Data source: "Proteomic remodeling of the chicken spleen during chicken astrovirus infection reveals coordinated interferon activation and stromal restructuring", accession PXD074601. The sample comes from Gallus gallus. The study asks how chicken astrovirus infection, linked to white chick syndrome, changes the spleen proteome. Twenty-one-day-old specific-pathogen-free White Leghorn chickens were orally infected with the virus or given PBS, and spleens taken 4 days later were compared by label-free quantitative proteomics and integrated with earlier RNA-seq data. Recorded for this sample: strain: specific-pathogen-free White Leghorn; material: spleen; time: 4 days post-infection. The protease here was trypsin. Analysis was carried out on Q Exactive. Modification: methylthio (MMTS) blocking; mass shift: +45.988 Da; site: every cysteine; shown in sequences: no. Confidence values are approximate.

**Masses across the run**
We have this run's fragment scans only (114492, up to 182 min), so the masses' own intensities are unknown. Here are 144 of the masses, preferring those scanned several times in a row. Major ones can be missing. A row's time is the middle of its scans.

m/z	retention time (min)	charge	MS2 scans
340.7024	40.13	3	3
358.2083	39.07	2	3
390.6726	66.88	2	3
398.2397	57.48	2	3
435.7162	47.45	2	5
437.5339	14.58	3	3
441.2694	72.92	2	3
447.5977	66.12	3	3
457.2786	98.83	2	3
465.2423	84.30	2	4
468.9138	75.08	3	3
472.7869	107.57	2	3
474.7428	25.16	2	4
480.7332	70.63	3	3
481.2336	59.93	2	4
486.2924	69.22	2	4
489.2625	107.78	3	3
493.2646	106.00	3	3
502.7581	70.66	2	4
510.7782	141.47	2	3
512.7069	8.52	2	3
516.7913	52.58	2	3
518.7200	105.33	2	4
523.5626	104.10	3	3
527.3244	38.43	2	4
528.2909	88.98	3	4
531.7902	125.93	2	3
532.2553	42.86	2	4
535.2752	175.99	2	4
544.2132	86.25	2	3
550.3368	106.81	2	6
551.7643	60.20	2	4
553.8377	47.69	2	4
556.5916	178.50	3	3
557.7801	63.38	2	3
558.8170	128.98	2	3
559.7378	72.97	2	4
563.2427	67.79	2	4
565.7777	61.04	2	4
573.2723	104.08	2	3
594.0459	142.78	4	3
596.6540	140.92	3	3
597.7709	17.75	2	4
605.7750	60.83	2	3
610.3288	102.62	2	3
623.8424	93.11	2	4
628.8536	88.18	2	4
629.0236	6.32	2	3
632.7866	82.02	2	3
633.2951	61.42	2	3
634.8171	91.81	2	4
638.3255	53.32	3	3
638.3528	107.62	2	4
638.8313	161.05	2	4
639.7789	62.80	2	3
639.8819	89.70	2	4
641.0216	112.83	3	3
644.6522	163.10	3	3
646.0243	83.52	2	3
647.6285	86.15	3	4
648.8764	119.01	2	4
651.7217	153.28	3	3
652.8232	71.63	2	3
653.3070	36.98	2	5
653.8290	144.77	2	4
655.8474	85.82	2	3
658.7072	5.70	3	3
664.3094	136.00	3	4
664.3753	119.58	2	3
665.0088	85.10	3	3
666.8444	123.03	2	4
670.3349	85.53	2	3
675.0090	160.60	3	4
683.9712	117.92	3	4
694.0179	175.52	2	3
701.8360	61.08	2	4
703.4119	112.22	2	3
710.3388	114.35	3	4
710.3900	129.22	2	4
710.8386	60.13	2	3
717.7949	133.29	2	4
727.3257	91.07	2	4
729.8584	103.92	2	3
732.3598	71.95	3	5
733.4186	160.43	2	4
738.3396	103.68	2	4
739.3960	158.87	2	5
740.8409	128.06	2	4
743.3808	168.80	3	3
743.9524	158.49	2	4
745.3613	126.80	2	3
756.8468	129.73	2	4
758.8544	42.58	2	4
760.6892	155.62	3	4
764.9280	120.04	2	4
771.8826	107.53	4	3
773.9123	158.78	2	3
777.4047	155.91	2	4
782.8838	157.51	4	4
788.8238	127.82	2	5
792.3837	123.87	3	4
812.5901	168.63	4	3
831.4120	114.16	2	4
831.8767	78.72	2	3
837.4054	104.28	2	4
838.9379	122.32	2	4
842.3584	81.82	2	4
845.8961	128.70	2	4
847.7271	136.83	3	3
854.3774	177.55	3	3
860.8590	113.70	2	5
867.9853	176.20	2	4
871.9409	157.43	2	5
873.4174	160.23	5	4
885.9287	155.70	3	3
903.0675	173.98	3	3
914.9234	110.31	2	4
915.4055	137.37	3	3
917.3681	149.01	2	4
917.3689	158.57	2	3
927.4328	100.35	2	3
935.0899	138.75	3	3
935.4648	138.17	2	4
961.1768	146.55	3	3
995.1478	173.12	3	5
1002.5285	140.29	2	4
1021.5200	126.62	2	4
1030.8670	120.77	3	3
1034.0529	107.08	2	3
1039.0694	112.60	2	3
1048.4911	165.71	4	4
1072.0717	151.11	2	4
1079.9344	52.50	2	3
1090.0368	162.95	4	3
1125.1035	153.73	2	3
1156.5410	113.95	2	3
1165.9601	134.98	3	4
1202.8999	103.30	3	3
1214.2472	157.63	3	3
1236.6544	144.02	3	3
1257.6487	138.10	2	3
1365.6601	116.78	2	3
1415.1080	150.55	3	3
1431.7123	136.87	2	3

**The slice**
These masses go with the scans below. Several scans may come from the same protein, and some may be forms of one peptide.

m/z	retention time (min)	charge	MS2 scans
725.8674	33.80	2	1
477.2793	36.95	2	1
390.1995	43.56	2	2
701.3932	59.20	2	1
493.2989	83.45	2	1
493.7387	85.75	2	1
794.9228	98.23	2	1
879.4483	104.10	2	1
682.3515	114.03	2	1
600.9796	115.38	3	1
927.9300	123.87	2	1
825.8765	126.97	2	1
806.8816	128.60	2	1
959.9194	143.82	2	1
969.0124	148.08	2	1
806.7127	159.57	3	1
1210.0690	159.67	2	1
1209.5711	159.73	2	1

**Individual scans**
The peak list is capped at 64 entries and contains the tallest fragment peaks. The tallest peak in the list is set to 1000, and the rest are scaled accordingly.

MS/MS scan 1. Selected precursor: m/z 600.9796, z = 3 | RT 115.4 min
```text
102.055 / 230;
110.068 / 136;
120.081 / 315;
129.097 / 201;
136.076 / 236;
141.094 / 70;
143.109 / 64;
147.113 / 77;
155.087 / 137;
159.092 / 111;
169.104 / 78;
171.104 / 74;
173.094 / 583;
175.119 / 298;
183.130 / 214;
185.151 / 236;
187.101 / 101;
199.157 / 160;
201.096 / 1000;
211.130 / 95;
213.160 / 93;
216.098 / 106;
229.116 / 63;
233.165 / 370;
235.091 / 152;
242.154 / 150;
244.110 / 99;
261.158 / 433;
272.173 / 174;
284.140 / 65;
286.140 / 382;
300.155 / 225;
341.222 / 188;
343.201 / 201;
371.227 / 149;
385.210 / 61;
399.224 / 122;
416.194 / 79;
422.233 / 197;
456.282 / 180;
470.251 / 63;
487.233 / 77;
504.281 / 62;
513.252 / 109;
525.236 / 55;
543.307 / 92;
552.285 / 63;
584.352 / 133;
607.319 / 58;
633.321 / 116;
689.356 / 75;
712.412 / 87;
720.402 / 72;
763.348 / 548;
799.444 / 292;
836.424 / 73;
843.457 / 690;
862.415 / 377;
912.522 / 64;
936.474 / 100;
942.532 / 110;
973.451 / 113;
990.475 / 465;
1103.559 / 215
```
Peptide: AEVLGDIIQVYSGSHGR
Confidence: fairly high, 90%
Other candidates: nothing close
Protein: Nucleolar RNA helicase 2 (LOC423693, A0A8V0ZTR5)
Identified fragments: imm(E) (102.055); imm(Y) (136.076); a_2 (173.094); y_1 (175.119); int. LGD (286.140); b_3 (300.155); int. VLGD (385.210); int. EVLG (399.224); y_9-17(2+) (487.233); int. IQVY (504.281); y_5 (513.252); y_10(2+) (552.285); y_7 (763.348); y_8 (862.415); y_9-17 (973.451); y_9 (990.475); y_10 (1103.559)

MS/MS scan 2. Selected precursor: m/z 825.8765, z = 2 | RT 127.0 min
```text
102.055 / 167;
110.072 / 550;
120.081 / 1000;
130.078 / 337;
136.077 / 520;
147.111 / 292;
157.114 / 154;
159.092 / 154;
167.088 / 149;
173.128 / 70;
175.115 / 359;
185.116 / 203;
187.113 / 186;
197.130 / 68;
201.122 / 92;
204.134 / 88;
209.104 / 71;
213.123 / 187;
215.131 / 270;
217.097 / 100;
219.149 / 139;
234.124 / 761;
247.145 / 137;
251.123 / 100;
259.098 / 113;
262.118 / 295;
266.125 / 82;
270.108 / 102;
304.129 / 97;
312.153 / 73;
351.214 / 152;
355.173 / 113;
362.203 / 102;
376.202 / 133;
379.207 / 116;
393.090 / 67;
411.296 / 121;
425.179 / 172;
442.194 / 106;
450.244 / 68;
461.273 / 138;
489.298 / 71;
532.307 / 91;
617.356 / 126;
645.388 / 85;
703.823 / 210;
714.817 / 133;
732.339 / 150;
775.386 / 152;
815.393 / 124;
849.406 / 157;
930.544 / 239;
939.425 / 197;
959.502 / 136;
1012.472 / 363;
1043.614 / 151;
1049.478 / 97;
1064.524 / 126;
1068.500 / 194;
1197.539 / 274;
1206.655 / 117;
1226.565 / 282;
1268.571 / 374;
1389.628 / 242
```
Peptide: NFYDVYDSWNSIK
Confidence: high, 99%
Other candidates: nothing close
Protein: Alpha-galactosidase (GLA, A0A8V0YVV2)
Identified fragments: imm(F) (120.081); imm(Y) (136.077); y_1 (147.111); imm(W) (159.092); a_2 (234.124); b_2 (262.118); b_3 (425.179); y_4 (461.273); y_7 (849.406); y_8 (1012.472); y_10 (1226.565); y_11 (1389.628)

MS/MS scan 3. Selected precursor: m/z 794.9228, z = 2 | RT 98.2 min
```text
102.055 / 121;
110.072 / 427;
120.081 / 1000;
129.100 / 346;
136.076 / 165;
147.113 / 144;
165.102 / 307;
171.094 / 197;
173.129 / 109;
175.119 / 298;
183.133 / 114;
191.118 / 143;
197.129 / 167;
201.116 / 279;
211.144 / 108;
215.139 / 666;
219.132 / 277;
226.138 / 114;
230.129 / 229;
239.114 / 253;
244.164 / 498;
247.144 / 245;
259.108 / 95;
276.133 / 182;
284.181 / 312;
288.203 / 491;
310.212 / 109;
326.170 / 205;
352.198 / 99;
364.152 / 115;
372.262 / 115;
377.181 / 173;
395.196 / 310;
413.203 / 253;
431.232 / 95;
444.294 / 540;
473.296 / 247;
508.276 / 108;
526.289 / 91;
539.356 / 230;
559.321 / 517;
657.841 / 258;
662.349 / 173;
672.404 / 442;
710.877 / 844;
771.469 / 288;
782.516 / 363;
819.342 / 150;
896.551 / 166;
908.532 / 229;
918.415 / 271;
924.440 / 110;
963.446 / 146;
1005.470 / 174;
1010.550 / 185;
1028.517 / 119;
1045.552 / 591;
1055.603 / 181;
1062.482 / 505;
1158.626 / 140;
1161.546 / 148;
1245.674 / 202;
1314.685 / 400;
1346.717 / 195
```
Peptide: ELTSICNPIVTKPK
Confidence: high, 99%
Other candidates: nothing close
Protein: Heat shock 70 kDa protein 4 (HSPA4, A0A1D5PPF8)
Identified fragments: a_1 (102.055); y_1 (147.113); a_2 (215.139); y_2 (244.164); int. PIV (310.212); b_3-18 (326.170); y_3 (372.262); b_4-18 (413.203); b_5-18 (526.289); int. PIVTK (539.356); y_7 (782.516); y_8 (896.551); y_9-17 (1028.517); y_9 (1045.552); y_10 (1158.626); y_11 (1245.674); y_12 (1346.717)

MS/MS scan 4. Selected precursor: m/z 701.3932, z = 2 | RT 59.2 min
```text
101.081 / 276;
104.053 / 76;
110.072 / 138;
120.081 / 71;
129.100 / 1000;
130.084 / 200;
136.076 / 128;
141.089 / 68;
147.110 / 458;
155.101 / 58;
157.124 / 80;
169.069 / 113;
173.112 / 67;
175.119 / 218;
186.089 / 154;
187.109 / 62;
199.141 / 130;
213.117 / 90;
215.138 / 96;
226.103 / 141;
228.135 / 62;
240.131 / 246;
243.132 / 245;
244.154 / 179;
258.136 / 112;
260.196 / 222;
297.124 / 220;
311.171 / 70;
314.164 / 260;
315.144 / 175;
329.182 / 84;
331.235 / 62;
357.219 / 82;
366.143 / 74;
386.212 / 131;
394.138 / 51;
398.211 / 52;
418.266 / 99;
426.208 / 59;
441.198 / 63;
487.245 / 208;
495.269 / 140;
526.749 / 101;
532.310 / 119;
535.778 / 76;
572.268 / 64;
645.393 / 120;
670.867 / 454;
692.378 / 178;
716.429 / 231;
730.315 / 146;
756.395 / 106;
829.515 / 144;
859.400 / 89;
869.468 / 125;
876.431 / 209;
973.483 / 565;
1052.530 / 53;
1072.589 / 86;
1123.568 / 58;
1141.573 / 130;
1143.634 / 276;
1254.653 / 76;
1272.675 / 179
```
Peptide: KEANELALNSALK with an M+1 precursor
Confidence: high, 99%
Other candidates: nothing close
Protein: Nucleolar RNA helicase 2 (LOC423693, A0A8V0ZTR5)
Identified fragments: y_1-17 (130.084); y_1 (147.110); b_2-18 (240.131); y_2 (260.196); b_3-18 (311.171); b_3 (329.182); y_3 (331.235); y_4 (418.266); y_5 (532.310); b_10(2+) (535.778); b_5 (572.268); y_6 (645.393); prec-17(2+) (692.378); y_7 (716.429); b_7 (756.395); y_8 (829.515); b_8 (869.468); b_10-18 (1052.530); y_10 (1072.589); b_11-18 (1123.568); b_11 (1141.573); y_11 (1143.634); b_12 (1254.653); y_12 (1272.675)

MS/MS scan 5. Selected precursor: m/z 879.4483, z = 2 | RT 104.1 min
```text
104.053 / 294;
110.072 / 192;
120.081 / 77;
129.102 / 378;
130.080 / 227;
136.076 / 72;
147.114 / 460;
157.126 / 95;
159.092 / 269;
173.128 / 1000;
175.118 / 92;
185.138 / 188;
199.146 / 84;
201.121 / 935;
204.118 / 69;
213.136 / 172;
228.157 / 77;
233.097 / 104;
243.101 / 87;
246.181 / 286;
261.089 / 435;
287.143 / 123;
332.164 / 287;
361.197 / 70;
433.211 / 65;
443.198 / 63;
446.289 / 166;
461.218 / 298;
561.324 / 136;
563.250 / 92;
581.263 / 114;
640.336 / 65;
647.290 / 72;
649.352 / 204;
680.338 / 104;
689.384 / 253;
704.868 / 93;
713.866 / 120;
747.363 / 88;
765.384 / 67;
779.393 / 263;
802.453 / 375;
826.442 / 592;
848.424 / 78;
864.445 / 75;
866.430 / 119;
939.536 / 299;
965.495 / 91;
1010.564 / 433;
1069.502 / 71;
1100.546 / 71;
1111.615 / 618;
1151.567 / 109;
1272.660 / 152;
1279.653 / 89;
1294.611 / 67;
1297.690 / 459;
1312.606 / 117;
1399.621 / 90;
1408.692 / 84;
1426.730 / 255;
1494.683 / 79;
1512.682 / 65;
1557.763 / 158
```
Peptide: SIMEWTALHQDSIVK
Confidence: high, 99%
Other candidates: nothing close
Protein: Alpha-galactosidase (GLA, A0A8V0YVV2)
Identified fragments: imm(M) (104.053); imm(H) (110.072); y_1-18 (129.102); y_1 (147.114); imm(W) (159.092); a_2 (173.128); b_2 (201.121); int. ME-28 (233.097); y_2 (246.181); int. ME (261.089); b_3 (332.164); b_4-18 (443.198); y_4 (446.289); y_5 (561.324); y_11-18(2+) (640.336); b_5 (647.290); y_11(2+) (649.352); y_6 (689.384); y_12-18(2+) (704.868); y_12(2+) (713.866); y_13(2+) (779.393); y_7 (826.442); y_8 (939.536); y_9 (1010.564); b_9 (1069.502); y_10 (1111.615); b_11-18 (1294.611); y_11 (1297.690); b_11 (1312.606); b_12 (1399.621); y_12 (1426.730); b_13-18 (1494.683); y_13 (1557.763)

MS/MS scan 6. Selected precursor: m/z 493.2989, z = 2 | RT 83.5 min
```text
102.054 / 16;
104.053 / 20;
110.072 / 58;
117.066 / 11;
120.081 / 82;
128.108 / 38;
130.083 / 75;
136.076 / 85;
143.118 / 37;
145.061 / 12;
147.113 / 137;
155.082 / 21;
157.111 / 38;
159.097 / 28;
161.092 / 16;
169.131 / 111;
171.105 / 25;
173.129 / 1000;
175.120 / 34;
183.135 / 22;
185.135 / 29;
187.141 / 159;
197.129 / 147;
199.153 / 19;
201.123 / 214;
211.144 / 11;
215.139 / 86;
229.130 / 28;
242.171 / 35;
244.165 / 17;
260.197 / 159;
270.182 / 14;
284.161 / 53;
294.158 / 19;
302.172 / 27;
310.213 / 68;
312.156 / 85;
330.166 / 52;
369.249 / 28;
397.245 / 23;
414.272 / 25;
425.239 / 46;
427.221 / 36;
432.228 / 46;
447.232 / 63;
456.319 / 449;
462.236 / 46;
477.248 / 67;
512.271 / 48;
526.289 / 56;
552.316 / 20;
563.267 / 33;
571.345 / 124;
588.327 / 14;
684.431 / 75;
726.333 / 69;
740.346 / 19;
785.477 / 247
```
Peptide: SLTLDPVIK
Confidence: high, 99%
Other candidates: nothing close
Protein: Heat shock 70 kDa protein 4 (HSPA4, A0A1D5PPF8)
Identified fragments: y_1 (147.113); a_2 (173.129); int. PV (197.129); b_2 (201.123); int. LT (215.139); y_2 (260.197); b_3-18 (284.161); b_3 (302.172); int. PVI (310.213); int. DPV (312.156); int. TLD (330.166); b_4-18 (397.245); int. LDPV (425.239); int. TLDP (427.221); y_4 (456.319); b_5-18 (512.271); y_5 (571.345); y_6 (684.431); y_7 (785.477)

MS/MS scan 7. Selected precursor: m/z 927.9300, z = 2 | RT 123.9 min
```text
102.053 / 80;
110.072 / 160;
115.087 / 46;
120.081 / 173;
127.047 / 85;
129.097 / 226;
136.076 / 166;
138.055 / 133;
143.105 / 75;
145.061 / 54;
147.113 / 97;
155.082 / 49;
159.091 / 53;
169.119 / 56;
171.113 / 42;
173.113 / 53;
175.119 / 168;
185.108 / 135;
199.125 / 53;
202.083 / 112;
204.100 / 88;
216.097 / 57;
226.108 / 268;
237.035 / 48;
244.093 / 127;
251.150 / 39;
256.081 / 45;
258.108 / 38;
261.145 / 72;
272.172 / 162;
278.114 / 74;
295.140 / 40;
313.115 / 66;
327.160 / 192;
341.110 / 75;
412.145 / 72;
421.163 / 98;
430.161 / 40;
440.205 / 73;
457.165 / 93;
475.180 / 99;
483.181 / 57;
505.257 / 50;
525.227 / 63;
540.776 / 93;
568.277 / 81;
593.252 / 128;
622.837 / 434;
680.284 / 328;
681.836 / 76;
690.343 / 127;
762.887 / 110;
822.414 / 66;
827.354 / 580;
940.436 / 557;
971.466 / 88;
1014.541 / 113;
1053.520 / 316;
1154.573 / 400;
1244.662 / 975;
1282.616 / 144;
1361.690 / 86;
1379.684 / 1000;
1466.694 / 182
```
Peptide: GSENSPQTLLFSATCPR with an M+1 precursor
Confidence: high, 99%
Other candidates: nothing close
Protein: Nucleolar RNA helicase 2 (LOC423693, A0A8V0ZTR5)
Identified fragments: imm(E) (102.053); imm(F) (120.081); b_2 (145.061); y_1 (175.119); int. NS (202.083); int. EN-28 (216.097); int. EN (244.093); y_2 (272.172); y_3 (421.163); b_5-18 (457.165); b_5 (475.180); y_5 (593.252); y_6 (680.284); y_12-17(2+) (681.836); y_12(2+) (690.343); y_7 (827.354); y_8 (940.436); y_9 (1053.520); y_10 (1154.573); y_11 (1282.616); y_12 (1379.684); y_13 (1466.694)

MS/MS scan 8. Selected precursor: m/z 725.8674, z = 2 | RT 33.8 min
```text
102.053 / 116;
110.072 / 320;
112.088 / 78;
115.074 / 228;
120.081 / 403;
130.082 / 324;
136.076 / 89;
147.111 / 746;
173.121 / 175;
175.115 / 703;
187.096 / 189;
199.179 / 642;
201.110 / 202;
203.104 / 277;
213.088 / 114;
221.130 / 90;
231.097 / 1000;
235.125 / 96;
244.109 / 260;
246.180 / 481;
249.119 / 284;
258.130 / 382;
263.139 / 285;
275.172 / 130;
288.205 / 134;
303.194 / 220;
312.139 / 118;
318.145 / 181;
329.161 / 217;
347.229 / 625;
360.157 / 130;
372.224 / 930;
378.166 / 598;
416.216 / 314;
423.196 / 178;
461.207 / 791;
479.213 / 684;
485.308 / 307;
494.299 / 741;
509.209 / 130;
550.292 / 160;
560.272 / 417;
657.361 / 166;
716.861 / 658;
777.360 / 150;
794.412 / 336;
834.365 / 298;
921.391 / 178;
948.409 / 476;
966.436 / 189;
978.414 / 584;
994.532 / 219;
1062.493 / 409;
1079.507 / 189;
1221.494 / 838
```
Peptide: QEAQSLHGDIPQK
Confidence: high, 99%
Other candidates: nothing close
Protein: Nucleolar RNA helicase 2 (LOC423693, A0A8V0ZTR5)
Identified fragments: imm(H) (110.072); y_1 (147.111); y_2 (275.172); y_3 (372.224); int. LHGD (423.196); y_4 (485.308); y_6 (657.361); prec-18(2+) (716.861); b_7-17 (777.360); y_7 (794.412); b_8-17 (834.365); b_9-18 (948.409); b_9 (966.436); y_9 (994.532); b_10-17 (1062.493); b_10 (1079.507)

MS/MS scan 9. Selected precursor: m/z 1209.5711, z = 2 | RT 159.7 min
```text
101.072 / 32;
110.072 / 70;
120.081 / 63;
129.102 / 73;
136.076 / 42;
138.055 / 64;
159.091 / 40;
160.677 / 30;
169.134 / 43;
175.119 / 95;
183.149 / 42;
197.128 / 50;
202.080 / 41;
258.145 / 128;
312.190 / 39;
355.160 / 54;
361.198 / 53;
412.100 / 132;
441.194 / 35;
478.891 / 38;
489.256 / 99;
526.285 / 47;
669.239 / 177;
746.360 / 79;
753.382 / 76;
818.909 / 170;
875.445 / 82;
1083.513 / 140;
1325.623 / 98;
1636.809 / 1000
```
Peptide: TGVCFDIPVDELSHIQEQWR
Confidence: fairly high, 90%
Other candidates: nothing close
Protein: Nucleolar RNA helicase 2 (LOC423693, A0A8V0ZTR5)
Identified fragments: imm(Q) (101.072); imm(H) (110.072); imm(F) (120.081); imm(W) (159.091); int. PV-28 (169.134); y_1 (175.119); int. PV (197.128); b_3 (258.145); y_2 (361.198); int. CFD (412.100); y_3 (489.256); b_6 (669.239); y_5 (746.360); y_13(2+) (818.909); y_14(2+) (875.445); y_13 (1636.809)

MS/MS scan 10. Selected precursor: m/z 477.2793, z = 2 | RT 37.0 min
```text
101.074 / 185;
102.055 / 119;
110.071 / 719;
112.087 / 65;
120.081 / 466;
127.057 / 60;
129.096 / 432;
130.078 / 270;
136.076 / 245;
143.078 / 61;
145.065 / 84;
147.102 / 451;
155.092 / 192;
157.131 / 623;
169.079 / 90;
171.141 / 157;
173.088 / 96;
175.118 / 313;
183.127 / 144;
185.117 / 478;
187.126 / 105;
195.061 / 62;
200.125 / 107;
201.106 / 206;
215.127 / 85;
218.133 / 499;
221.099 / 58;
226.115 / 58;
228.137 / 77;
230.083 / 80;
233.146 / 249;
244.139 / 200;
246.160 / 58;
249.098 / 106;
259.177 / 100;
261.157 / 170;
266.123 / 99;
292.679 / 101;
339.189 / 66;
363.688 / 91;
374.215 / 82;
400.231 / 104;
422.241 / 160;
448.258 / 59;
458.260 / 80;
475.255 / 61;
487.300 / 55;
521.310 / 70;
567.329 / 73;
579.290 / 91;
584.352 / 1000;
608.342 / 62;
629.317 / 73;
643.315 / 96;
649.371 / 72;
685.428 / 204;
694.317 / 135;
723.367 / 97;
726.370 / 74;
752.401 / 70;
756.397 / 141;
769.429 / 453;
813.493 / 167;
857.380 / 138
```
Peptide: ALGQPIQAR
Confidence: high, 99%
Other candidates: nothing close
Protein: Heat shock 70 kDa protein 4 (HSPA4, A0A1D5PPF8)
Identified fragments: imm(R-17) (112.087); a_2 (157.131); y_1 (175.118); y_2 (246.160); y_5(2+) (292.679); y_3 (374.215); y_4 (487.300); y_5-17 (567.329); y_5 (584.352); y_7-17 (752.401); y_7 (769.429)
Apparently also in the isolation window: DNDSVGFAK (2+, m/z 476.72): y_4 (422.241); y_5 (521.310); y_6 (608.342); y_7 (723.367)

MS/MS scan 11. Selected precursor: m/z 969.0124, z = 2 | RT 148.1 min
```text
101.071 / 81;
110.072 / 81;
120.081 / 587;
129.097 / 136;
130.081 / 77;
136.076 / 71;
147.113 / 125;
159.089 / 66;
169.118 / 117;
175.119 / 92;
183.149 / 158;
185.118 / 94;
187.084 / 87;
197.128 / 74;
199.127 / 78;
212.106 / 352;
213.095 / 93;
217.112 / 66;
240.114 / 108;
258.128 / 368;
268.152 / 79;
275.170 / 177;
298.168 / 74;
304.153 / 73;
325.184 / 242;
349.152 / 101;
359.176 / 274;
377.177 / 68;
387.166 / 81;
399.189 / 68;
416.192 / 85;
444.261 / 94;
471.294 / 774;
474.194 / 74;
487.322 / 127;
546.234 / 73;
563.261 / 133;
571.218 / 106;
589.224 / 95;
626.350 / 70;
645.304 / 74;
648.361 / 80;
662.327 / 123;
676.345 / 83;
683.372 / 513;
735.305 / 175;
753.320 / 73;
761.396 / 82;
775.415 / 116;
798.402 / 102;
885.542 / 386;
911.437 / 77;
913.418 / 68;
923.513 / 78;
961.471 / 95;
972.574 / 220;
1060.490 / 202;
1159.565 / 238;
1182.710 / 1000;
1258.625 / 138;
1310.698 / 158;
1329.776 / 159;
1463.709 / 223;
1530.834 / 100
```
Peptide: EGAFSNFPLSPSTINLLK with an M+2 precursor
Confidence: fairly high, 90%
Other candidates: nothing close
Protein: Nucleolar RNA helicase 2 (LOC423693, A0A8V0ZTR5)
Identified fragments: imm(F) (120.081); y_1 (147.113); int. FSN (349.152); b_4-18 (387.166); b_5-18 (474.194); y_4 (487.322); b_6-17 (589.224); int. PSTINL (626.350); b_7-18 (735.305); b_7 (753.320); y_8 (885.542); y_9 (972.574); y_11 (1182.710); y_12 (1329.776)

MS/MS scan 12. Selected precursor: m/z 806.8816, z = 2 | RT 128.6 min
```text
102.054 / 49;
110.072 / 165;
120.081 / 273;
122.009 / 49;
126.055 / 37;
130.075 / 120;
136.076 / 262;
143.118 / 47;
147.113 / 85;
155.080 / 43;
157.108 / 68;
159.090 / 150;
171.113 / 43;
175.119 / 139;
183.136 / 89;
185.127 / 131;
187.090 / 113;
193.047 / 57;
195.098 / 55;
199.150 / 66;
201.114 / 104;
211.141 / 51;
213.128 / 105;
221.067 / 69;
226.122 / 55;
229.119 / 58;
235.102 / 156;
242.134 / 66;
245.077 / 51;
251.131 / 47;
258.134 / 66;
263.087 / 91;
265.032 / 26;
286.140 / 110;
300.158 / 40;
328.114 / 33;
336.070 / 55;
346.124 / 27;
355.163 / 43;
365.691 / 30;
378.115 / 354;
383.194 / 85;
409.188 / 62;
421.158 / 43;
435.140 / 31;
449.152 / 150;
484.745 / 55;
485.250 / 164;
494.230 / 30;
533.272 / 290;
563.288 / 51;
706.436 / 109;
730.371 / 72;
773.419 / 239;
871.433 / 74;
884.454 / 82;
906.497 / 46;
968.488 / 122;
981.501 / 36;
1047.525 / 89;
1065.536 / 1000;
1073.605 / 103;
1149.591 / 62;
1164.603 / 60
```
Peptide: CLDAVPPSAIDYFR
Confidence: high, 99%
Other candidates: nothing close
Protein: Nucleolar RNA helicase 2 (LOC423693, A0A8V0ZTR5)
Identified fragments: imm(F) (120.081); a_1 (122.009); imm(Y) (136.076); int. AV-28 (143.118); y_1-18 (157.108); int. AV (171.113); y_1 (175.119); int. AI (185.127); int. LD (229.119); b_2-18 (245.077); b_2 (263.087); int. DAV (286.140); int. LDA (300.158); b_3 (378.115); int. DAVP (383.194); a_4 (421.158); b_4 (449.152); y_8(2+) (484.745); y_3 (485.250); y_9(2+) (533.272); y_7 (871.433); y_8 (968.488); y_9-18 (1047.525); y_9 (1065.536); y_10 (1164.603)

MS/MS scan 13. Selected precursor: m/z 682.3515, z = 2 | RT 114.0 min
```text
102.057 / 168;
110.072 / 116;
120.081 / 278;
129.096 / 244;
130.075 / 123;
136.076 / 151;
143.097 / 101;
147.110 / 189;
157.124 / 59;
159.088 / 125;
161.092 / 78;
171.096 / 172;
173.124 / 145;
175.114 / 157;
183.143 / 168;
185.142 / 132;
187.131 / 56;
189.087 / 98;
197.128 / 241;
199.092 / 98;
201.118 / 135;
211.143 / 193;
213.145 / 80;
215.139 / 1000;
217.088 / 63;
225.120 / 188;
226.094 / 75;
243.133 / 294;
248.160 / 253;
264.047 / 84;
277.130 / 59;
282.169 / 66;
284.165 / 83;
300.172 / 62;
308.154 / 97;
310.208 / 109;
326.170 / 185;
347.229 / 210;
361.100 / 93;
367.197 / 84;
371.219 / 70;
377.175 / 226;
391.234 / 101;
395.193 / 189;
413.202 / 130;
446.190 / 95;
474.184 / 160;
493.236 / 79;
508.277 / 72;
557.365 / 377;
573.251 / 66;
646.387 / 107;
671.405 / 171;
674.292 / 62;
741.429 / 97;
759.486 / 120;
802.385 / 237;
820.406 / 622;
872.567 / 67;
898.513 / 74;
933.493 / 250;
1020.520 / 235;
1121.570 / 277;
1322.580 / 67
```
Relative to scan 3, the neutral mass is about 225.14 Da lighter. The peaks in common include that scan's y_1. Moved by the same mass: that scan's y_7 to 557.365 (y_5 here), y_8 to 671.405 (y_6 here), y_9 to 820.406 (y_7 here), y_10 to 933.493 (y_8 here), y_11 to 1020.520 (y_9 here).
Peptide: ELTSICNPIVTK
Confidence: high, 99%
Other candidates: nothing close
Protein: Heat shock 70 kDa protein 4 (HSPA4, A0A1D5PPF8)
Identified fragments: a_1 (102.057); y_1 (147.110); int. TS-28 (161.092); int. TS (189.087); int. PI (211.143); a_2 (215.139); b_2-18 (225.120); b_2 (243.133); y_2 (248.160); int. CN (264.047); b_3-18 (326.170); y_3 (347.229); int. CNP (361.100); b_4-18 (413.202); int. ICNP (474.184); y_5 (557.365); y_6 (671.405); y_7-18 (802.385); y_7 (820.406); y_8 (933.493); y_9 (1020.520); y_10 (1121.570)

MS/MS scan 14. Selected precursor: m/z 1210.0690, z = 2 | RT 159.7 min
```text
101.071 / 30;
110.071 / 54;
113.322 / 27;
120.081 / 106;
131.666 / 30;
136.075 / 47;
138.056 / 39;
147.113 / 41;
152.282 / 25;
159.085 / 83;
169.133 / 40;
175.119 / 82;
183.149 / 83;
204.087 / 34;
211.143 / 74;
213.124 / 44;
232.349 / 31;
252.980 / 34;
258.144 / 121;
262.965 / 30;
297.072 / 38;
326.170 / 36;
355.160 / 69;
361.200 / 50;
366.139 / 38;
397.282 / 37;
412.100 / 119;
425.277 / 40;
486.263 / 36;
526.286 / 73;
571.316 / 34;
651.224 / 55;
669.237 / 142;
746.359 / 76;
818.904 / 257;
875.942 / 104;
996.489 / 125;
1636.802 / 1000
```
Peptide: TGVCFDIPVDELSHIQEQWR with an M+1 precursor
Confidence: fairly high, 90%
Other candidates: nothing close
Protein: Nucleolar RNA helicase 2 (LOC423693, A0A8V0ZTR5)
Identified fragments: imm(Q) (101.071); imm(H) (110.071); imm(F) (120.081); y_1 (175.119); int. IP-28 (183.149); int. IP (211.143); b_3 (258.144); int. CF (297.072); int. DIP (326.170); y_2 (361.200); int. CFD (412.100); b_6-18 (651.224); b_6 (669.237); y_5 (746.359); y_13(2+) (818.904); y_7 (996.489); y_13 (1636.802)

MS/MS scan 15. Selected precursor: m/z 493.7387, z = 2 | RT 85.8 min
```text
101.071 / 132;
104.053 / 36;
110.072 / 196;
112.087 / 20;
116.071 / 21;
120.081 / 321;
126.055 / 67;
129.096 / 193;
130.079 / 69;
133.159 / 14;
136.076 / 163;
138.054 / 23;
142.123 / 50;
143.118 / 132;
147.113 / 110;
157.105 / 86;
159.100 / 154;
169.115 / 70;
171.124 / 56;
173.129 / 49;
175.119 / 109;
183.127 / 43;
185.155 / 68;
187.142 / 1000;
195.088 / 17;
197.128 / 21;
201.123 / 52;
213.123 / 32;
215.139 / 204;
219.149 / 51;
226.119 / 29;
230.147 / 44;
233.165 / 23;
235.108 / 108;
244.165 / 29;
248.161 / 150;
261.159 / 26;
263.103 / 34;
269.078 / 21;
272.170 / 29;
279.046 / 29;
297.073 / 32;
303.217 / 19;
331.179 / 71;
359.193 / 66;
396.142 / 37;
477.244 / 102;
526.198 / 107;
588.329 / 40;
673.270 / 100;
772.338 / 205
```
Peptide: TIVFCETK
Confidence: high, 99%
Other candidates: nothing close
Protein: Nucleolar RNA helicase 2 (LOC423693, A0A8V0ZTR5)
Identified fragments: imm(F) (120.081); y_1 (147.113); a_2 (187.142); b_2-18 (197.128); b_2 (215.139); y_2 (248.161); int. FC-28 (269.078); int. CE (279.046); int. FC (297.073); y_3-18 (359.193); int. VFC (396.142); y_4 (526.198); y_5 (673.270); y_6 (772.338)

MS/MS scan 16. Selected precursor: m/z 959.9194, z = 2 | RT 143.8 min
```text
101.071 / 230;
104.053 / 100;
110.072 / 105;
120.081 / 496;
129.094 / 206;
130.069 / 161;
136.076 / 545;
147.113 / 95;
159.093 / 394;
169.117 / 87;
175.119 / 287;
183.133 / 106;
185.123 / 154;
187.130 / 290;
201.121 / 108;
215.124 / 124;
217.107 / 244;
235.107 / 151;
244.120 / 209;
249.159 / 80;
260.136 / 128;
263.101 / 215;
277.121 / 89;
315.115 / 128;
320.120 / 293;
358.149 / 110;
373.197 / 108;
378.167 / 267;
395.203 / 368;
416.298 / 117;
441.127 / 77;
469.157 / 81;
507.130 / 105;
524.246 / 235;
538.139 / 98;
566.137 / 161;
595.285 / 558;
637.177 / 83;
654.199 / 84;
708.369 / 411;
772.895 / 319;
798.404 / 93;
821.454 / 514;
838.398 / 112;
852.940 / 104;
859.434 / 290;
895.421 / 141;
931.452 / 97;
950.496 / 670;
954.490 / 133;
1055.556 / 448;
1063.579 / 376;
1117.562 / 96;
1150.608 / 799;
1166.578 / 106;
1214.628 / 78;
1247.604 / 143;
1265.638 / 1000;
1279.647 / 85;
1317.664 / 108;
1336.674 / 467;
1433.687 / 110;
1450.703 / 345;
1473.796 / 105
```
Peptide: FDGCNADSLELLAEGYR
Confidence: high, 99%
Other candidates: nothing close
Protein: Alpha-galactosidase (GLA, A0A8V0YVV2)
Identified fragments: imm(F) (120.081); imm(Y) (136.076); y_1 (175.119); a_2 (235.107); b_2 (263.101); b_3 (320.120); y_3 (395.203); y_4 (524.246); b_5-17 (566.137); y_5 (595.285); b_6-17 (637.177); b_6 (654.199); y_6 (708.369); y_7 (821.454); y_8 (950.496); y_9 (1063.579); y_10 (1150.608); y_11 (1265.638); y_12 (1336.674); y_13-17 (1433.687); y_13 (1450.703)

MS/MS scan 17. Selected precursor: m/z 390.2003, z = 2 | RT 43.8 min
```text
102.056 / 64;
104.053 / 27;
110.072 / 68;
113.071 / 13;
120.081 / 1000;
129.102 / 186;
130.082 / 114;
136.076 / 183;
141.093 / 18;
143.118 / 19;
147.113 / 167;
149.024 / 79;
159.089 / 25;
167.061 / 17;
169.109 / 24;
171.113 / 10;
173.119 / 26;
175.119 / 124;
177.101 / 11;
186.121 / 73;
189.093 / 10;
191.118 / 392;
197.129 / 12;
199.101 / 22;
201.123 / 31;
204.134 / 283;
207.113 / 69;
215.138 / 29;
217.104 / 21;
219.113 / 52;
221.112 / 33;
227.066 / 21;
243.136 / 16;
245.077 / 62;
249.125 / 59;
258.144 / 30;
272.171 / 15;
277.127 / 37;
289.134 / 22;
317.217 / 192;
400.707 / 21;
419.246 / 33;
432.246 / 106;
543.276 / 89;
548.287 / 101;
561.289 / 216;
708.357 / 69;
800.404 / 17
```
Peptide: AFEDLGK
Confidence: high, 99%
Other candidates: nothing close
Protein: Heat shock 70 kDa protein 4 (HSPA4, A0A1D5PPF8)
Identified fragments: imm(E) (102.056); imm(F) (120.081); y_1-18 (129.102); int. LG-28 (143.118); y_1 (147.113); int. LG (171.113); a_2 (191.118); y_2 (204.134); b_2 (219.113); int. ED-18 (227.066); int. ED (245.077); y_3 (317.217); y_4 (432.246); y_5-18 (543.276); y_5 (561.289); y_6 (708.357)

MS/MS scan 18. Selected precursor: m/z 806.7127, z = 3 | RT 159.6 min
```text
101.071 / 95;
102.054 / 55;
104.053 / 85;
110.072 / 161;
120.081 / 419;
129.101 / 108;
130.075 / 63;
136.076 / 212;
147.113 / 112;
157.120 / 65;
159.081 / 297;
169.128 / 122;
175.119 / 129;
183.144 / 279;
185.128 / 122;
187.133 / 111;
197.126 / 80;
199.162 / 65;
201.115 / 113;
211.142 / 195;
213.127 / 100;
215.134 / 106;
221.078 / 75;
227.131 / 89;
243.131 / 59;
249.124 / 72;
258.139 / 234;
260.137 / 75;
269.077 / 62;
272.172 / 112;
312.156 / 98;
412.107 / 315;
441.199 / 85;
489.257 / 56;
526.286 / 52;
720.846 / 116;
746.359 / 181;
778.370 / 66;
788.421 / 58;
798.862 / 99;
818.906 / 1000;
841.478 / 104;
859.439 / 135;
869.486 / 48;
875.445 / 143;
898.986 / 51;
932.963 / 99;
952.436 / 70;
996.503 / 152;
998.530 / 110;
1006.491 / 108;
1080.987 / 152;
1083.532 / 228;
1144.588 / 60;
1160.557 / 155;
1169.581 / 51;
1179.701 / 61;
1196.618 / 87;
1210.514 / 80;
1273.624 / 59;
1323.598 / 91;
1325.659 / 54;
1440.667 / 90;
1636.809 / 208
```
The same neutral mass as scan 9, at another charge and at about the same time. Recurring here: that scan's y_1, y_3, y_5, y_13, y_13(2+) and y_14(2+).
Peptide: TGVCFDIPVDELSHIQEQWR
Confidence: high, 99%
Other candidates: nothing close
Protein: Nucleolar RNA helicase 2 (LOC423693, A0A8V0ZTR5)
Identified fragments: imm(Q) (101.071); imm(E) (102.054); imm(H) (110.072); imm(F) (120.081); y_1 (175.119); int. PV (197.126); int. PVD (312.156); int. PVDE (441.199); y_3 (489.257); y_11(2+) (720.846); y_5 (746.359); y_13(2+) (818.906); y_6 (859.439); y_14(2+) (875.445); y_15(2+) (932.963); y_7 (996.503); y_16(2+) (1006.491); y_17(2+) (1080.987); y_8 (1083.532); y_9 (1196.618); y_10 (1325.659); y_13 (1636.809)

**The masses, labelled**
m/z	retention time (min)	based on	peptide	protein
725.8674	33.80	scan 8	QEAQSLHGDIPQK	Nucleolar RNA helicase 2 (A0A8V0ZTR5)
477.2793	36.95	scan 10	ALGQPIQAR	HSPA4
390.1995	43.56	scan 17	AFEDLGK	HSPA4
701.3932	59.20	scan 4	KEANELALNSALK with an M+1 precursor	Nucleolar RNA helicase 2 (A0A8V0ZTR5)
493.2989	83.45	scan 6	SLTLDPVIK	HSPA4
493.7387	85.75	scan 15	TIVFCETK	Nucleolar RNA helicase 2 (A0A8V0ZTR5)
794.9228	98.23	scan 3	ELTSICNPIVTKPK	HSPA4
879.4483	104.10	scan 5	SIMEWTALHQDSIVK	GLA
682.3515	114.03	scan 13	ELTSICNPIVTK	HSPA4
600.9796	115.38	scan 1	AEVLGDIIQVYSGSHGR	Nucleolar RNA helicase 2 (A0A8V0ZTR5)
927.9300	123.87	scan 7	GSENSPQTLLFSATCPR with an M+1 precursor	Nucleolar RNA helicase 2 (A0A8V0ZTR5)
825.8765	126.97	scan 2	NFYDVYDSWNSIK	GLA
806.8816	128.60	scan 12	CLDAVPPSAIDYFR	Nucleolar RNA helicase 2 (A0A8V0ZTR5)
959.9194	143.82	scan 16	FDGCNADSLELLAEGYR	GLA
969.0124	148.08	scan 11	EGAFSNFPLSPSTINLLK with an M+2 precursor	Nucleolar RNA helicase 2 (A0A8V0ZTR5)
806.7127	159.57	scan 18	TGVCFDIPVDELSHIQEQWR	Nucleolar RNA helicase 2 (A0A8V0ZTR5)
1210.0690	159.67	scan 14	TGVCFDIPVDELSHIQEQWR with an M+1 precursor	Nucleolar RNA helicase 2 (A0A8V0ZTR5)
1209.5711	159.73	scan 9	TGVCFDIPVDELSHIQEQWR	Nucleolar RNA helicase 2 (A0A8V0ZTR5)

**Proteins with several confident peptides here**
- Scans 1, 4, 7, 8, 9, 11, 12, 14, 15 and 18: 8 peptides of Nucleolar RNA helicase 2 (LOC423693, A0A8V0ZTR5). These scans cover residues 120-137, 299-315, 359-409, 517-530 and 614-633 of its 686 residues.
- Scans 2, 5 and 16: 3 peptides of Alpha-galactosidase (GLA, A0A8V0YVV2). These scans cover residues 159-175 and 218-245 of its 410 residues.
- Scans 3, 6, 10, 13 and 17: 5 peptides of Heat shock 70 kDa protein 4 (HSPA4, A0A1D5PPF8). These scans cover residues 680-688, 698-704, 756-764 and 774-787 of its 840 residues.